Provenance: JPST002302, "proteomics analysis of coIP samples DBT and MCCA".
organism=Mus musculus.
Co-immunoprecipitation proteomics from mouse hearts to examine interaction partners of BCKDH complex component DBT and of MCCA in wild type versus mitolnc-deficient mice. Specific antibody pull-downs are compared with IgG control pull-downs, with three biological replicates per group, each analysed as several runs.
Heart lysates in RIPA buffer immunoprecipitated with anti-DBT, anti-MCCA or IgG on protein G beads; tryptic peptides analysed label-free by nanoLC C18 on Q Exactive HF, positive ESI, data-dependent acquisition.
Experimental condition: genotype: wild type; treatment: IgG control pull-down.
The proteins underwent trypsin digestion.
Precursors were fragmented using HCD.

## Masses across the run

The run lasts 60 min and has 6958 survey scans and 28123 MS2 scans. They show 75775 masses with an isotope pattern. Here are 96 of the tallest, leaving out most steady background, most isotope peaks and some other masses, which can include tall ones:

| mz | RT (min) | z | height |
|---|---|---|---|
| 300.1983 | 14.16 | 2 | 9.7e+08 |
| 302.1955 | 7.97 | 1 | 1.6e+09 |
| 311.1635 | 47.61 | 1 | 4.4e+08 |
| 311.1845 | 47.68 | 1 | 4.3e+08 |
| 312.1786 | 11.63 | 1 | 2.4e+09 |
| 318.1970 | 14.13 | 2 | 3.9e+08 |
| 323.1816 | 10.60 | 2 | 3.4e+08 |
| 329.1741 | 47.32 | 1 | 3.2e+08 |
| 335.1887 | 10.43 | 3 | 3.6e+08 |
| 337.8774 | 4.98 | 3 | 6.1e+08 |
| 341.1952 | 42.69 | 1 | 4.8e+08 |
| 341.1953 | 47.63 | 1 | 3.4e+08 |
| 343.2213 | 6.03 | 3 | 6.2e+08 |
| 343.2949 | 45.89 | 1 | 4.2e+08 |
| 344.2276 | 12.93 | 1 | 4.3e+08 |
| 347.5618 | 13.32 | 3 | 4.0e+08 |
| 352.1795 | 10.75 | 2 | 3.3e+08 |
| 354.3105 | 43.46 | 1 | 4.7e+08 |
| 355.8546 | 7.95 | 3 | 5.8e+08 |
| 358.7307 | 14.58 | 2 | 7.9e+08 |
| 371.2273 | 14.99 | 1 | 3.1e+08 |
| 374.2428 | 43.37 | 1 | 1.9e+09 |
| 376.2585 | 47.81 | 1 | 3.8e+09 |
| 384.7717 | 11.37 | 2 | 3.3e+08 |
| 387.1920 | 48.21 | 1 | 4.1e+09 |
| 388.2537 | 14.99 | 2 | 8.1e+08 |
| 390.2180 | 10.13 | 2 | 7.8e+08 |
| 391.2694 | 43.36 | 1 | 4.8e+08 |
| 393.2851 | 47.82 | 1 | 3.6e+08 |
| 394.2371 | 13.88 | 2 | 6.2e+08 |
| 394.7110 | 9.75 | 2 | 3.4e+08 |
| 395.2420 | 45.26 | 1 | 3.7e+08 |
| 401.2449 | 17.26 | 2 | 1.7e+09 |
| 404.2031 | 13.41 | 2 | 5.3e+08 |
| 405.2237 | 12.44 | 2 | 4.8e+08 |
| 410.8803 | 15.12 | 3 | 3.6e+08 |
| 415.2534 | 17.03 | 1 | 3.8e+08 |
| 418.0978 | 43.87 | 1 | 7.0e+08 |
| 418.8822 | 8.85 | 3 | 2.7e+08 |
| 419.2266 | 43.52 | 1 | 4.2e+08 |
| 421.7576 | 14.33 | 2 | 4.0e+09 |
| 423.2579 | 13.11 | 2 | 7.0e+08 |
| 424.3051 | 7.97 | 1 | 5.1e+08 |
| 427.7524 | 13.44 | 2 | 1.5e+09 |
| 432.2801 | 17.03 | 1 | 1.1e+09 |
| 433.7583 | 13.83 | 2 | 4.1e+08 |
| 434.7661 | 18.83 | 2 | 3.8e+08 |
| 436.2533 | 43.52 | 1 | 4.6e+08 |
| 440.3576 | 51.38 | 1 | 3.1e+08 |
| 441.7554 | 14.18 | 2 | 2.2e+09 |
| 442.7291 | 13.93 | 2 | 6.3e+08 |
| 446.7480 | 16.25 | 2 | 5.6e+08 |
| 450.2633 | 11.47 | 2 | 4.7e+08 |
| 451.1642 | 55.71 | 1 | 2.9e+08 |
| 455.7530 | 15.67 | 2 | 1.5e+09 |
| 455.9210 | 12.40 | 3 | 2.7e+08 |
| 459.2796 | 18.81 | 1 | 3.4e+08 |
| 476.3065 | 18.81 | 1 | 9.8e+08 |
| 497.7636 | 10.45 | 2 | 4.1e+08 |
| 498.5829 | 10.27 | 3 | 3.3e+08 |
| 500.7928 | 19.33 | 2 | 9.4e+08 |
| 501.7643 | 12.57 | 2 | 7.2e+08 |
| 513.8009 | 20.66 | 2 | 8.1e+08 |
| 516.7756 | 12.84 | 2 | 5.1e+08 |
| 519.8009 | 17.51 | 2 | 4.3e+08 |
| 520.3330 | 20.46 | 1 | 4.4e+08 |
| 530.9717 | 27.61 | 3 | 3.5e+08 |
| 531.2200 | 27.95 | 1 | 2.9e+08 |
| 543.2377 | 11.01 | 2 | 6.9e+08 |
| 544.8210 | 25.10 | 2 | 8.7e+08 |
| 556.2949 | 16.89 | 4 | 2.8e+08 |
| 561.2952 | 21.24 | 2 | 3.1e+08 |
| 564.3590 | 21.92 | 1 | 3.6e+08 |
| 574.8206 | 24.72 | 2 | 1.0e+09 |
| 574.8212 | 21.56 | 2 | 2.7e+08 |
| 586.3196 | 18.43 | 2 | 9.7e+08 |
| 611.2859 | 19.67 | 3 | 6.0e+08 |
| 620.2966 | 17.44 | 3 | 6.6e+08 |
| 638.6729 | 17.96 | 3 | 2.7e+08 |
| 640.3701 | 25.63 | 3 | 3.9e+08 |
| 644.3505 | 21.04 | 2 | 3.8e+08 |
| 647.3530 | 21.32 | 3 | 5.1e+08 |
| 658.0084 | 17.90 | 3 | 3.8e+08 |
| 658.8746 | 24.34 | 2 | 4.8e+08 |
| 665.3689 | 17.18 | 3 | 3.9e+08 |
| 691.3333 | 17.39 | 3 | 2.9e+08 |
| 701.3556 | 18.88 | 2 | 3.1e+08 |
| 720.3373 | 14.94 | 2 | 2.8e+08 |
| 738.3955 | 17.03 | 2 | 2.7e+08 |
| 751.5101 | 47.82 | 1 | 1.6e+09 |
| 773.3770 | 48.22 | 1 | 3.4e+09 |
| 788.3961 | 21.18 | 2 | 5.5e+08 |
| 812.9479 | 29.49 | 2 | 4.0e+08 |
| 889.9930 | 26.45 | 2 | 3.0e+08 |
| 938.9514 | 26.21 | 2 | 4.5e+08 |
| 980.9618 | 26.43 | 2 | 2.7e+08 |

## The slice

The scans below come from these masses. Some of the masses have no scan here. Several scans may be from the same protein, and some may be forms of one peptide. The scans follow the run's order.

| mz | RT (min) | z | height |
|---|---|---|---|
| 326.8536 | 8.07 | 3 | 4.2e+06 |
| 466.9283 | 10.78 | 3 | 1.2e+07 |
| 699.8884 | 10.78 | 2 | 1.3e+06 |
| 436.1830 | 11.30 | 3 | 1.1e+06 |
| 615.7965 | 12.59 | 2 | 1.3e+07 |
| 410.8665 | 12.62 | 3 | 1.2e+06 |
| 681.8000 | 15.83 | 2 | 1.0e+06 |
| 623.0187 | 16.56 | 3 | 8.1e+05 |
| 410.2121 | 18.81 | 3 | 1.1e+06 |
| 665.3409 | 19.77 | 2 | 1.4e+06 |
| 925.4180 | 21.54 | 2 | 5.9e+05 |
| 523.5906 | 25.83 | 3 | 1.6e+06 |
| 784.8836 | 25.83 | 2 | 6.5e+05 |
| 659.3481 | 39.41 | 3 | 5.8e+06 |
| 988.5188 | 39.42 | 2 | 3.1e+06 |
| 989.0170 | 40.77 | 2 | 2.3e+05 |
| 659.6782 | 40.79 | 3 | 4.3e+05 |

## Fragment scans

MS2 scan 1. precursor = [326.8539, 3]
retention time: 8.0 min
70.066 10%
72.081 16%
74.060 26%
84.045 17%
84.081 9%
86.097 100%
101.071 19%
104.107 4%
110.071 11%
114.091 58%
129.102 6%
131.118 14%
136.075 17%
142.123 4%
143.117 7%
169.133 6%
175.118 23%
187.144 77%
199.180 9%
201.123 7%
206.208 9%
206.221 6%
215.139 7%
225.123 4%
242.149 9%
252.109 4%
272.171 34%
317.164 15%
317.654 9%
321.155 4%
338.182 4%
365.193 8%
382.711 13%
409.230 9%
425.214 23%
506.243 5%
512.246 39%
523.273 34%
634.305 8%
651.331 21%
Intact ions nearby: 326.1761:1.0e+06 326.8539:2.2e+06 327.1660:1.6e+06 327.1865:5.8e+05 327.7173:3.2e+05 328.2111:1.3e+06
Matched peaks: 86.10 immonium L/I | 187.14 a2 | 272.17 y2 | 523.27 y4 | 74.06 a1 | 175.12 y1 | 651.33 y5 | 101.07 immonium Q | 84.05 immonium Q-17 | 382.71 y6(2+) | 110.07 immonium H | 70.07 immonium P | 317.65 y5-17(2+) | 242.15 int. LQ | 409.23 y3 | 634.31 y5-17 | 215.14 b2 | 506.24 y4-17 | 252.11 int. NH
Suggested sequence: TLLQNHPR
ID confidence: very high, 99%
Source protein: Carnitine O-acetyltransferase (Crat, P47934)

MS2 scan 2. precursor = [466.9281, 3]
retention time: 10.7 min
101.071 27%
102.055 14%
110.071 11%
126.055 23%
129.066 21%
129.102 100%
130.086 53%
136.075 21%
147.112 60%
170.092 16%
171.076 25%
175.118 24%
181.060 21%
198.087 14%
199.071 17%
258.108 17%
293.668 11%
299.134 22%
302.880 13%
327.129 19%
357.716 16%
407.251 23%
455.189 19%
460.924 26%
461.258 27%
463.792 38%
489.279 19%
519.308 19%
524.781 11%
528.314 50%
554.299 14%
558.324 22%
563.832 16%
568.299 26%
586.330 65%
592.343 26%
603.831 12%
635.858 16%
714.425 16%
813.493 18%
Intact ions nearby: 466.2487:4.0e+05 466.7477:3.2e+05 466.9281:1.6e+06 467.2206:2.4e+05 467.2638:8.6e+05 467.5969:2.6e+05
Matched peaks: 129.10 y1-18 | 147.11 y1 | 130.09 y1-17 | 528.31 y10(2+) | 463.79 y9(2+) | 101.07 a1 | 461.26 parent-18(3+) M+1 | 592.34 y12(2+) | 460.92 parent-18(3+) | 568.30 b12-18(2+) | 407.25 y8(2+) | 558.32 y6 | 129.07 int. GA | 519.31 y10-18(2+) | 327.13 b4-17 | 455.19 b5-18 | 813.49 y8 | 258.11 int. GAE | 199.07 b2-17 | 357.72 y7(2+) | 714.43 y7 | 635.86 y13(2+) | 563.83 y11(2+) | 198.09 b2-18 | 102.06 immonium E | 524.78 b11-18(2+)
Suggested sequence: QSGAELVRPGASVK
ID confidence: very high, 99%
Source protein: Igh protein (Igh, Q505N9)

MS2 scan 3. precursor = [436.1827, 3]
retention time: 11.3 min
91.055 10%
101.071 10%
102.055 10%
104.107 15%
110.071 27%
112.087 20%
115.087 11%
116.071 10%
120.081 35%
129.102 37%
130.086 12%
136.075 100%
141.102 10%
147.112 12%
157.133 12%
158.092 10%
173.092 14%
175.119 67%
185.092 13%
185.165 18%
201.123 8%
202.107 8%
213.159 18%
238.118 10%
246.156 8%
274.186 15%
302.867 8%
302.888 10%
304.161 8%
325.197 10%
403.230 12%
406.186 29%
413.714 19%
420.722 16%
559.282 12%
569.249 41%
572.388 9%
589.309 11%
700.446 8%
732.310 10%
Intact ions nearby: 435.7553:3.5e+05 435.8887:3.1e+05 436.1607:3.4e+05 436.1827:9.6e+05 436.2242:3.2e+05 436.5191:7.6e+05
Matched peaks: 136.08 immonium Y | 175.12 y1 | 569.25 y4 | 406.19 y3 | 112.09 immonium R-17 | 173.09 a2 | 732.31 y5 | 158.09 y1-17 | 102.06 immonium E | 246.16 y2
Suggested sequence: AEDSATYYC[+57.0215]AR
ID confidence: high, 90%
Source protein: a variant or close relative of Anti-H5N1 hemagglutinin monoclonal anitbody H5M9 heavy chain (U5LP42)

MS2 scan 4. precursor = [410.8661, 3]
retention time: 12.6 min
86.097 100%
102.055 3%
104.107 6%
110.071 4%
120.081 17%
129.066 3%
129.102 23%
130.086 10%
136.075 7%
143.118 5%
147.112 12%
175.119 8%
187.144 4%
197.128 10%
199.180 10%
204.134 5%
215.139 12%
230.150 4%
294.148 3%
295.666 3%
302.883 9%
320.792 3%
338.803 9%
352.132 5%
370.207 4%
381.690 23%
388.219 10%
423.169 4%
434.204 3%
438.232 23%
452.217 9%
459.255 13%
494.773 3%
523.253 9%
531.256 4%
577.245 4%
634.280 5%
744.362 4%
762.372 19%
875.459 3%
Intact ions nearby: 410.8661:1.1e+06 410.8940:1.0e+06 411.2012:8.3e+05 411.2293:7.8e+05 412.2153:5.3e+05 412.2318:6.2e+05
Matched peaks: 86.10 immonium L/I | 129.10 y1-18 | 120.08 immonium F | 459.26 y5-64 | 215.14 int. TL | 147.11 y1 | 197.13 int. TL-18 | 388.22 y4-64 | 130.09 y1-17 | 523.25 y5 | 452.22 y4 | 352.13 b3 | 230.15 y2-64 | 531.26 b6-64 | 187.14 int. TL-28 | 423.17 b4 | 577.25 b6-18 | 129.07 int. AG | 294.15 y2 | 434.20 y4-18
Suggested sequence: FGM[+15.9949]AATLAGTM[+15.9949]K
ID confidence: very high, 99%
Source protein: Very long-chain specific acyl-CoA dehydrogenase, mitochondrial (Acadvl, P50544)

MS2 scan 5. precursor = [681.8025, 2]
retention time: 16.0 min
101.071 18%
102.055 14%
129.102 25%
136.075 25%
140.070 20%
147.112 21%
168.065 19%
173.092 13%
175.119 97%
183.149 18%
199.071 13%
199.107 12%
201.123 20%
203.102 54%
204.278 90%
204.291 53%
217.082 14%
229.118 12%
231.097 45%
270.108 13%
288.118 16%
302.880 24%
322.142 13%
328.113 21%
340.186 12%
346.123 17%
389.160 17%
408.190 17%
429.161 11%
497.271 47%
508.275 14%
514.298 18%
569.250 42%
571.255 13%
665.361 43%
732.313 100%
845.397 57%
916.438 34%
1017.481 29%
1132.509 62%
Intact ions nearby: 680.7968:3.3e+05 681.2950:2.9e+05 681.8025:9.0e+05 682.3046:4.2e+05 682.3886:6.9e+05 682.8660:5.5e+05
Matched peaks: 732.31 y5 | 175.12 y1 | 1132.51 y9 | 845.40 y6 | 203.10 a2 | 231.10 b2 | 569.25 y4 | 916.44 y7 | 1017.48 y8 | 136.08 immonium Y | 328.11 b3-18 | 346.12 b3 | 389.16 y3-17 | 288.12 int. DTA | 217.08 int. DT | 173.09 int. TA | 270.11 int. DTA-18 | 199.07 int. DT-18 | 429.16 b4-18
Suggested sequence: SE[+14.0157]DTALYYC[+57.0215]AR
ID confidence: low, 45%
Not ruled out: SE[+14.0157]DTAIYYC[+57.0215]AR, low, 45%
Source protein: Igh protein (Igh, Q505N9)

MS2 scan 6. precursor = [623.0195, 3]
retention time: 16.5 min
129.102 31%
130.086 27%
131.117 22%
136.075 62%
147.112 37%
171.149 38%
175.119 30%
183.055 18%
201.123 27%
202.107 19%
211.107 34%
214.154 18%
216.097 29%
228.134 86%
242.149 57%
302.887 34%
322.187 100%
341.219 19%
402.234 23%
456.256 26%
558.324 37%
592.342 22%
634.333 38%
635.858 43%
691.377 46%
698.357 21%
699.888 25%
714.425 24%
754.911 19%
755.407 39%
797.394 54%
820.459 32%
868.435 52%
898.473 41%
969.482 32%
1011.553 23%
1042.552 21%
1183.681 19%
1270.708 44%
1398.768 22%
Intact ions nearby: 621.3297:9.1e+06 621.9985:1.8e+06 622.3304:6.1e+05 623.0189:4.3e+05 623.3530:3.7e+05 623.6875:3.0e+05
Compared with scan 2, the neutral mass is about 468.27 Da heavier. Recurring here: scan 2's y1, y6, y7, y12(2+) and y13(2+).
Matched peaks: 228.13 b2 | 242.15 int. QL | 691.38 y14-17(2+) | 1270.71 y13 | 635.86 y13(2+) | 755.41 y15-17(2+) | 558.32 y6 | 147.11 y1 | 211.11 b2-17 | 820.46 y16(2+) | 129.10 y1-18 | 216.10 int. QS | 130.09 y1-17 | 699.89 y14(2+) | 714.43 y7 | 592.34 y12(2+) | 1398.77 y14 | 341.22 b3 | 754.91 y15-18(2+) | 1183.68 y12 | 214.15 int. QL-28
Suggested sequence: VQLQQSGAELVRPGASVK
ID confidence: high, 90%
Source protein: Igh protein (Igh, Q505N9)

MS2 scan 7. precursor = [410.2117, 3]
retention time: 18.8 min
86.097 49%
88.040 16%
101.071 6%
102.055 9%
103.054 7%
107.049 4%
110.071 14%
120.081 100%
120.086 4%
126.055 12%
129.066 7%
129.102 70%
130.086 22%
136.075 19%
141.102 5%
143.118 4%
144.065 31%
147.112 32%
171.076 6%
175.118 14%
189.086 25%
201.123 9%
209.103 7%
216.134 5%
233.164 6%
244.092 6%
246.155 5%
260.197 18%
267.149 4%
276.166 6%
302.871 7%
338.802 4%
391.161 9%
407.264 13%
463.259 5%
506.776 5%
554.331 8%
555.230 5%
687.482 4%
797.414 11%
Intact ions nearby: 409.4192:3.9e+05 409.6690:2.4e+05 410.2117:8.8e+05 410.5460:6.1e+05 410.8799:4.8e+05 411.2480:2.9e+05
Matched peaks: 120.08 immonium F | 129.10 y1-18 | 86.10 immonium L/I | 147.11 y1 | 189.09 a2 | 130.09 y1-17 | 260.20 y2 | 88.04 a1 | 407.26 y3 | 797.41 y6 | 391.16 int. N[+0.9840]QF | 554.33 y4 | 101.07 immonium Q | 244.09 int. N[+0.9840]Q | 506.78 y8(2+) | 216.13 int. SK | 463.26 y7(2+)
Suggested sequence: DTSKN[+0.9840]QFFLK
ID confidence: low, 60%
Not ruled out: DTSKNQ[+0.9840]FFLK, low, 40%
Source protein: Igh protein (Igh, Q99M22)

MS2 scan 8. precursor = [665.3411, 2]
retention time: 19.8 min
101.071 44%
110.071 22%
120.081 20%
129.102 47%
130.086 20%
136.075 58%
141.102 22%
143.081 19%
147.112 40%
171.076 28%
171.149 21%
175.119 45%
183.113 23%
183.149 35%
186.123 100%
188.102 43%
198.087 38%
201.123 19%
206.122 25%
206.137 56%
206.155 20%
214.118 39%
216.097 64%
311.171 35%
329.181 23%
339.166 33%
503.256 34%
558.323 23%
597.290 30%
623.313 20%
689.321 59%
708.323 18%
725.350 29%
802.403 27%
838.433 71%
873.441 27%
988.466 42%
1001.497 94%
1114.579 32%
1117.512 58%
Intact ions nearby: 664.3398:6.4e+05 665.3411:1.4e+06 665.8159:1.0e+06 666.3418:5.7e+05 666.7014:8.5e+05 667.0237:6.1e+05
Matched peaks: 1001.50 y8 | 838.43 y7 | 216.10 b2 | 136.08 immonium Y | 129.10 y1-18 | 101.07 immonium Q | 188.10 a2 | 147.11 y1 | 198.09 b2-18 | 311.17 b3-18 | 1114.58 y9 | 597.29 y5 | 725.35 y6 | 329.18 b3 | 130.09 y1-17 | 708.32 y6-17
Suggested sequence: NTLYLQM[+31.9898]SSLK
ID confidence: high, 85%
Source protein: MAb 44B1 heavy chain (HC, A0A0E4B366)

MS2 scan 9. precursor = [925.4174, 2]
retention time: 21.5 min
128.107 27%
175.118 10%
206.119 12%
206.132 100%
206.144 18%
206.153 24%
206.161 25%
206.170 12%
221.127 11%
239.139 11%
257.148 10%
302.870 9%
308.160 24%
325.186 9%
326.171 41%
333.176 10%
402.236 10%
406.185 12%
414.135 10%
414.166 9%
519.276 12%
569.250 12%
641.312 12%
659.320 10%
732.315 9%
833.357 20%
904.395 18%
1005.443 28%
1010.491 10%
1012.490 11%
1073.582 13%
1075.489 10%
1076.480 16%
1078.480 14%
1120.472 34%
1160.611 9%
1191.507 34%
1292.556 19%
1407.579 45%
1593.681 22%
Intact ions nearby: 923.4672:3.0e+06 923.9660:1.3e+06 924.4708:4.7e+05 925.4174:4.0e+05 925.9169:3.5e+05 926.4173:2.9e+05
Matched peaks: 1407.58 y12 | 326.17 b3-18 | 1191.51 y10 | 1120.47 y9 | 1005.44 y8 | 128.11 a1 | 1593.68 y14 | 833.36 y6 | 1292.56 y11 | 904.40 y7 | 406.19 y3 | 569.25 y4 | 641.31 b6-18 | 239.14 b2-18 | 659.32 b6 | 257.15 b2 | 175.12 y1 | 732.32 y5
Suggested sequence: [+42.0106]-ITSVDTADTATYYC[+57.0215]AR
ID confidence: high, 85%
Source protein: Immunoglobulin heavy variable V8-12 (Ighv8-12, A0A0G2JDE1)

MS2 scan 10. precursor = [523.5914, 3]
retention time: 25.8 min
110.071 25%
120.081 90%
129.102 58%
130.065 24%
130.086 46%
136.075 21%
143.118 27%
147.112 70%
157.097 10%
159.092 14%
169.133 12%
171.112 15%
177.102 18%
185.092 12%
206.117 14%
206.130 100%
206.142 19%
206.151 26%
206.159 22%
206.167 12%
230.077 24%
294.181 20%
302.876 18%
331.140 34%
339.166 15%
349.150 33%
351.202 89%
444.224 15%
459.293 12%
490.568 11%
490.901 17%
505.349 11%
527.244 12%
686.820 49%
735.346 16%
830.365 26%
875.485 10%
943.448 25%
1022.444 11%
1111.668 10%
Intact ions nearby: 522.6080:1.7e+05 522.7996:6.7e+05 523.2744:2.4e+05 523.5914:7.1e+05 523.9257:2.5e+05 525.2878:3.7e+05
Matched peaks: 120.08 immonium F | 351.20 y3 | 147.11 y1 | 129.10 y1-18 | 686.82 y13(2+) | 130.09 y1-17 | 143.12 int. LG-28 | 830.37 y8 | 943.45 y9 | 294.18 y2 | 490.90 y14(3+) M+1 | 735.35 y14(2+) | 171.11 int. LG | 169.13 a2 | 527.24 b5 | 185.09 int. PS | 490.57 y14(3+) | 157.10 int. VG
Suggested sequence: VPSENVLGEVGDGFK plus a sodium ion in place of a proton (+21.982 Da), site not determined
ID confidence: high, 90%
Source protein: Very long-chain specific acyl-CoA dehydrogenase, mitochondrial (Acadvl, P50544)

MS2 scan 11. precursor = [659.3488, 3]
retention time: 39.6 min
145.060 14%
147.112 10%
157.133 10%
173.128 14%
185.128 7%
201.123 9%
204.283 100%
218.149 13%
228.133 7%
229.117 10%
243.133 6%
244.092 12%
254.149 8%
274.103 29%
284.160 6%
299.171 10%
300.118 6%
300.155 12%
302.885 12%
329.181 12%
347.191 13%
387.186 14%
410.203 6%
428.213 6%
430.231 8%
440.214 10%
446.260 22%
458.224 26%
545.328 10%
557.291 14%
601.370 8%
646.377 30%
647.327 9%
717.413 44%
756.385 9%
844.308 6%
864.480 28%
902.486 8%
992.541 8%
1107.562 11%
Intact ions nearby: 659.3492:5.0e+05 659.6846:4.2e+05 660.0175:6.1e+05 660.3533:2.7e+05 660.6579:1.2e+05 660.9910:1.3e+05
Matched peaks: 717.41 y7 | 646.38 y6 | 274.10 b3 | 864.48 y8 | 458.22 b5 | 446.26 y4 | 557.29 b6 | 387.19 b4 | 145.06 b2 | 218.15 y2 | 347.19 y3 | 244.09 int. DQ | 329.18 y3-18 | 300.16 int. GEL | 1107.56 y10 | 545.33 y5 | 299.17 int. AVQ | 440.21 b5-18 | 229.12 int. LD | 147.11 y1 | 157.13 int. LA-28 | 756.39 b8 | 201.12 y2-17 | 430.23 a5 | 992.54 y9 | 228.13 int. VQ | 185.13 int. LA | 243.13 int. EL | 428.21 int. QALD
Suggested sequence: SGELAVQALDQFATVVEAK
ID confidence: very high, 99%
Source protein: Very long-chain specific acyl-CoA dehydrogenase, mitochondrial (Acadvl, P50544)

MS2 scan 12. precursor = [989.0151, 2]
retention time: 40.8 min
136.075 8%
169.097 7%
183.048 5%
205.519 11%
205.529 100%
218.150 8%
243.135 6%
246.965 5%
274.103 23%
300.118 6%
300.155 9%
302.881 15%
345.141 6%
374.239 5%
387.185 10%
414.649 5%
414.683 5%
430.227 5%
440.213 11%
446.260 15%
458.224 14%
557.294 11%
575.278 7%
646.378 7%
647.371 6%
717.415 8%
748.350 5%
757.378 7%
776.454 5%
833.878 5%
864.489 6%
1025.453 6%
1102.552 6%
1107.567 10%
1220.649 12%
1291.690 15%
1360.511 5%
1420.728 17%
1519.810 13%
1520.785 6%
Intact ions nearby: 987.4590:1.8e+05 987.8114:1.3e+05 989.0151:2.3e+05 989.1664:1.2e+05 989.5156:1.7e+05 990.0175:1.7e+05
Compared with scan 11, this peptide measures about 0.99 Da heavier. Shared peaks include that scan's b5, b6, y2, y4, y6, y7, y8 and y10. Shifted by that mass: scan 11's b8 to 757.38.
Matched peaks: 274.10 b3 | 1420.73 y13 | 1291.69 y12 | 446.26 y4 | 458.22 b5 | 1519.81 y14 | 1220.65 y11 | 557.29 b6 | 440.21 b5-18 | 1107.57 y10 | 387.19 b4 | 300.16 int. GEL | 218.15 y2 | 717.42 y7 | 646.38 y6 | 757.38 b8 | 864.49 y8 | 243.14 int. EL | 430.23 a5
Suggested sequence: SGELAVQ[+0.9840]ALDQFATVVEAK
ID confidence: very high, 99%
Source protein: Very long-chain specific acyl-CoA dehydrogenase, mitochondrial (Acadvl, P50544)

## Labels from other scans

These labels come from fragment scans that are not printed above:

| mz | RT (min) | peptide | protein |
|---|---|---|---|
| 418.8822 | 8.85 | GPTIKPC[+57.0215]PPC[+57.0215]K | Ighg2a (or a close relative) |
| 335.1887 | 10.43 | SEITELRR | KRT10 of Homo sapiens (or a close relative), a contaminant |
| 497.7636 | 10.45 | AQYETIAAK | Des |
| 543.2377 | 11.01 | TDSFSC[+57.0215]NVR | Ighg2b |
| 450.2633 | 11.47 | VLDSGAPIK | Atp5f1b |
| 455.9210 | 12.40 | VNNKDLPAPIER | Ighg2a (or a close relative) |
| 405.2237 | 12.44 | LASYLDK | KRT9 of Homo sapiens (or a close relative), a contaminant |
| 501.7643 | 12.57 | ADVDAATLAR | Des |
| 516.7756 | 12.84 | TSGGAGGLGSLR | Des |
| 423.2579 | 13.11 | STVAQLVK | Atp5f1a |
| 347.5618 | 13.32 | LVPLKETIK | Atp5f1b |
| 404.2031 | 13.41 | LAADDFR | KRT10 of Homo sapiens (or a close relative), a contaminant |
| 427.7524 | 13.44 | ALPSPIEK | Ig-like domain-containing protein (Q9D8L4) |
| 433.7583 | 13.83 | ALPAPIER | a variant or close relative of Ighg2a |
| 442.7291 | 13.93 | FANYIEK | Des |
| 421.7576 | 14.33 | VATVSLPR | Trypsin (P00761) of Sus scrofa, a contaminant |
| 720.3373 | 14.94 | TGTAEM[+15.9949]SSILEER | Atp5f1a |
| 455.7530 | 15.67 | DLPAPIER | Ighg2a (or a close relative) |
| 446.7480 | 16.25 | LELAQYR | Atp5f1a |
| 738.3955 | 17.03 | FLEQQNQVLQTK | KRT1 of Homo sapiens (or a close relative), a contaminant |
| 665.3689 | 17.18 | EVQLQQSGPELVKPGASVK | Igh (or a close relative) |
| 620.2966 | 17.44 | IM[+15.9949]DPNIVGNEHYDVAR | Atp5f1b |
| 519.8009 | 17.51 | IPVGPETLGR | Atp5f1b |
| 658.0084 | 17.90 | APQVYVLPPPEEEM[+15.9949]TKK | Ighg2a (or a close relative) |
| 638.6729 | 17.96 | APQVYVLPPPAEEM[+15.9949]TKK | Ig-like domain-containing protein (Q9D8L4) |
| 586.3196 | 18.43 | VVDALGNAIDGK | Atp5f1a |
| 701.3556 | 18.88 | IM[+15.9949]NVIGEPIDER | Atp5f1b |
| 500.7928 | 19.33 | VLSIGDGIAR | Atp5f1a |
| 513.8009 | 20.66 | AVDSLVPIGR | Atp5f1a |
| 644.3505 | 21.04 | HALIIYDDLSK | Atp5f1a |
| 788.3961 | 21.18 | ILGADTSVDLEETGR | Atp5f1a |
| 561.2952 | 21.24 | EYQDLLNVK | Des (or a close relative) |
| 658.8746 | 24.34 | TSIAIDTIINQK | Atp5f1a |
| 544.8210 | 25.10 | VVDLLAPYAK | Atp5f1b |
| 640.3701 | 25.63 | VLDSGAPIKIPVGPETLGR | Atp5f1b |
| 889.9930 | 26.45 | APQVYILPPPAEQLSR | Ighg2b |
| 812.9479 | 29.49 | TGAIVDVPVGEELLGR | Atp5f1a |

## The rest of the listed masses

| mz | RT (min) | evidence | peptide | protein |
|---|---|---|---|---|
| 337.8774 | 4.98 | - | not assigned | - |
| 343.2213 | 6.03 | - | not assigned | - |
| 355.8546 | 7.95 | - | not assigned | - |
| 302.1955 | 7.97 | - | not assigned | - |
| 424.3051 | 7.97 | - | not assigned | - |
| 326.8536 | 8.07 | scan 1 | TLLQNHPR | Crat |
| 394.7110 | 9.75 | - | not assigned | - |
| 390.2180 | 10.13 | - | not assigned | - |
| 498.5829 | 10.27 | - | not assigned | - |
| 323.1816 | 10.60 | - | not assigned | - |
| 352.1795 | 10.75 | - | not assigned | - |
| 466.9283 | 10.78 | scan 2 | QSGAELVRPGASVK | Igh |
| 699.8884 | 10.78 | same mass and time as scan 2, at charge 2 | QSGAELVRPGASVK | Igh |
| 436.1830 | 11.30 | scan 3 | AEDSATYYC[+57.0215]AR | a variant or close relative of Anti-H5N1 hemagglutinin monoclonal anitbody H5M9 heavy chain (U5LP42) |
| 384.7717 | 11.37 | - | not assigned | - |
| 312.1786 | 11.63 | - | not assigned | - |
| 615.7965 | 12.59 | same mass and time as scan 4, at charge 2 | FGM[+15.9949]AATLAGTM[+15.9949]K | Acadvl |
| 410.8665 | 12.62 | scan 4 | FGM[+15.9949]AATLAGTM[+15.9949]K | Acadvl |
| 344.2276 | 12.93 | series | likely a PEG-type polymer or detergent, one of a series with steps of C2H4O | - |
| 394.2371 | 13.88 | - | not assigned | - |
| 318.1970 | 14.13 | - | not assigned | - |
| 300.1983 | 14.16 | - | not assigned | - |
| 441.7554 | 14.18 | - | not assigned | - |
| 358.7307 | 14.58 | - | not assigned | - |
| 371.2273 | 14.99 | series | likely a PEG-type polymer or detergent, one of a series with steps of C2H4O | - |
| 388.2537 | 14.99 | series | likely a PEG-type polymer or detergent, one of a series with steps of C2H4O | - |
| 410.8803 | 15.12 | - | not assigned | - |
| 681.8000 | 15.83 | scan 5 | SE[+14.0157]DTALYYC[+57.0215]AR (I or L uncertain) | Igh |
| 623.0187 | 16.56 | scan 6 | VQLQQSGAELVRPGASVK | Igh |
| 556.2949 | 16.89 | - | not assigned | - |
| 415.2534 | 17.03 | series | likely a PEG-type polymer or detergent, one of a series with steps of C2H4O | - |
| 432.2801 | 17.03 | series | likely a PEG-type polymer or detergent, one of a series with steps of C2H4O | - |
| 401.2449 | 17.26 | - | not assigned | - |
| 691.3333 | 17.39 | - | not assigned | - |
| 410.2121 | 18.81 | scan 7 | DTSKN[+0.9840]QFFLK (site uncertain) | Igh |
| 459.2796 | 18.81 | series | likely a PEG-type polymer or detergent, one of a series with steps of C2H4O | - |
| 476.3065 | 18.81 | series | likely a PEG-type polymer or detergent, one of a series with steps of C2H4O | - |
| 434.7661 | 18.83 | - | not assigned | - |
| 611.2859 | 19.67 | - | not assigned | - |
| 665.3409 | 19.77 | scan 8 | NTLYLQM[+31.9898]SSLK | MAb 44B1 heavy chain (A0A0E4B366) |
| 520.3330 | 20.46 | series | likely a PEG-type polymer or detergent, one of a series with steps of C2H4O | - |
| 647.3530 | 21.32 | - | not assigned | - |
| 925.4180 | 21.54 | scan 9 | [+42.0106]-ITSVDTADTATYYC[+57.0215]AR | Ighv8-12 |
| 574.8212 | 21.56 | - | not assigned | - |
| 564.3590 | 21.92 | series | likely a PEG-type polymer or detergent, one of a series with steps of C2H4O | - |
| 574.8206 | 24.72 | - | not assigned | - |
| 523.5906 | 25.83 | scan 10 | VPSENVLGEVGDGFK, carrying a sodium ion in place of a proton (+21.982 Da) at an undetermined site | Acadvl |
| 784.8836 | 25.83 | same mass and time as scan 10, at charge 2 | VPSENVLGEVGDGFK plus a sodium ion in place of a proton (+21.982 Da), site not determined | Acadvl |
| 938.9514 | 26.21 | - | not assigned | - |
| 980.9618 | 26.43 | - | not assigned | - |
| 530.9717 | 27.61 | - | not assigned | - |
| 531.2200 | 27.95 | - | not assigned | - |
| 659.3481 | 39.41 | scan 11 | SGELAVQALDQFATVVEAK | Acadvl |
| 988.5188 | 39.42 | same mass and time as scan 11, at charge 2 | SGELAVQALDQFATVVEAK | Acadvl |
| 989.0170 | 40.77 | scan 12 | SGELAVQ[+0.9840]ALDQFATVVEAK | Acadvl |
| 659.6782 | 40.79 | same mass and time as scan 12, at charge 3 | SGELAVQ[+0.9840]ALDQFATVVEAK | Acadvl |
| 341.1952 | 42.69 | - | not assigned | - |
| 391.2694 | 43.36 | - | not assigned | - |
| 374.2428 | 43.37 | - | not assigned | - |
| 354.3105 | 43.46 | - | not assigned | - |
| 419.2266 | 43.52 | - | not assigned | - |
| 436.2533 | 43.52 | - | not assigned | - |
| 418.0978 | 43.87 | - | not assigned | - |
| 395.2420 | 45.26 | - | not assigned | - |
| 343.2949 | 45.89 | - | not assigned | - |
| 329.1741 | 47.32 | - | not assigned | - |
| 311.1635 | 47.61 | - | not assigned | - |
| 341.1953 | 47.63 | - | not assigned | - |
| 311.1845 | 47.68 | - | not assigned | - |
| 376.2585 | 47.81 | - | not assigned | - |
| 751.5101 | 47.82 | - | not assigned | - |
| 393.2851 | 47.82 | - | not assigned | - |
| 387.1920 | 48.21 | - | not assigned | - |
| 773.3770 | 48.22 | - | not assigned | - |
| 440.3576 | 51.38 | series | likely a PEG-type polymer or detergent, one of a series with steps of C2H4O | - |
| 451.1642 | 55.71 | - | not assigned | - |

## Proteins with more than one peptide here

- Scans 2, 5 and 6: 3 peptides of Igh protein (Igh, Q505N9). These scans cover residues 21-38 and 107-117 of its 468 residues.
- Scans 4, 10, 11 and 12: 3 peptides of Very long-chain specific acyl-CoA dehydrogenase, mitochondrial (Acadvl, P50544). These scans cover residues 318-332, 343-354 and 533-551 of its 656 residues.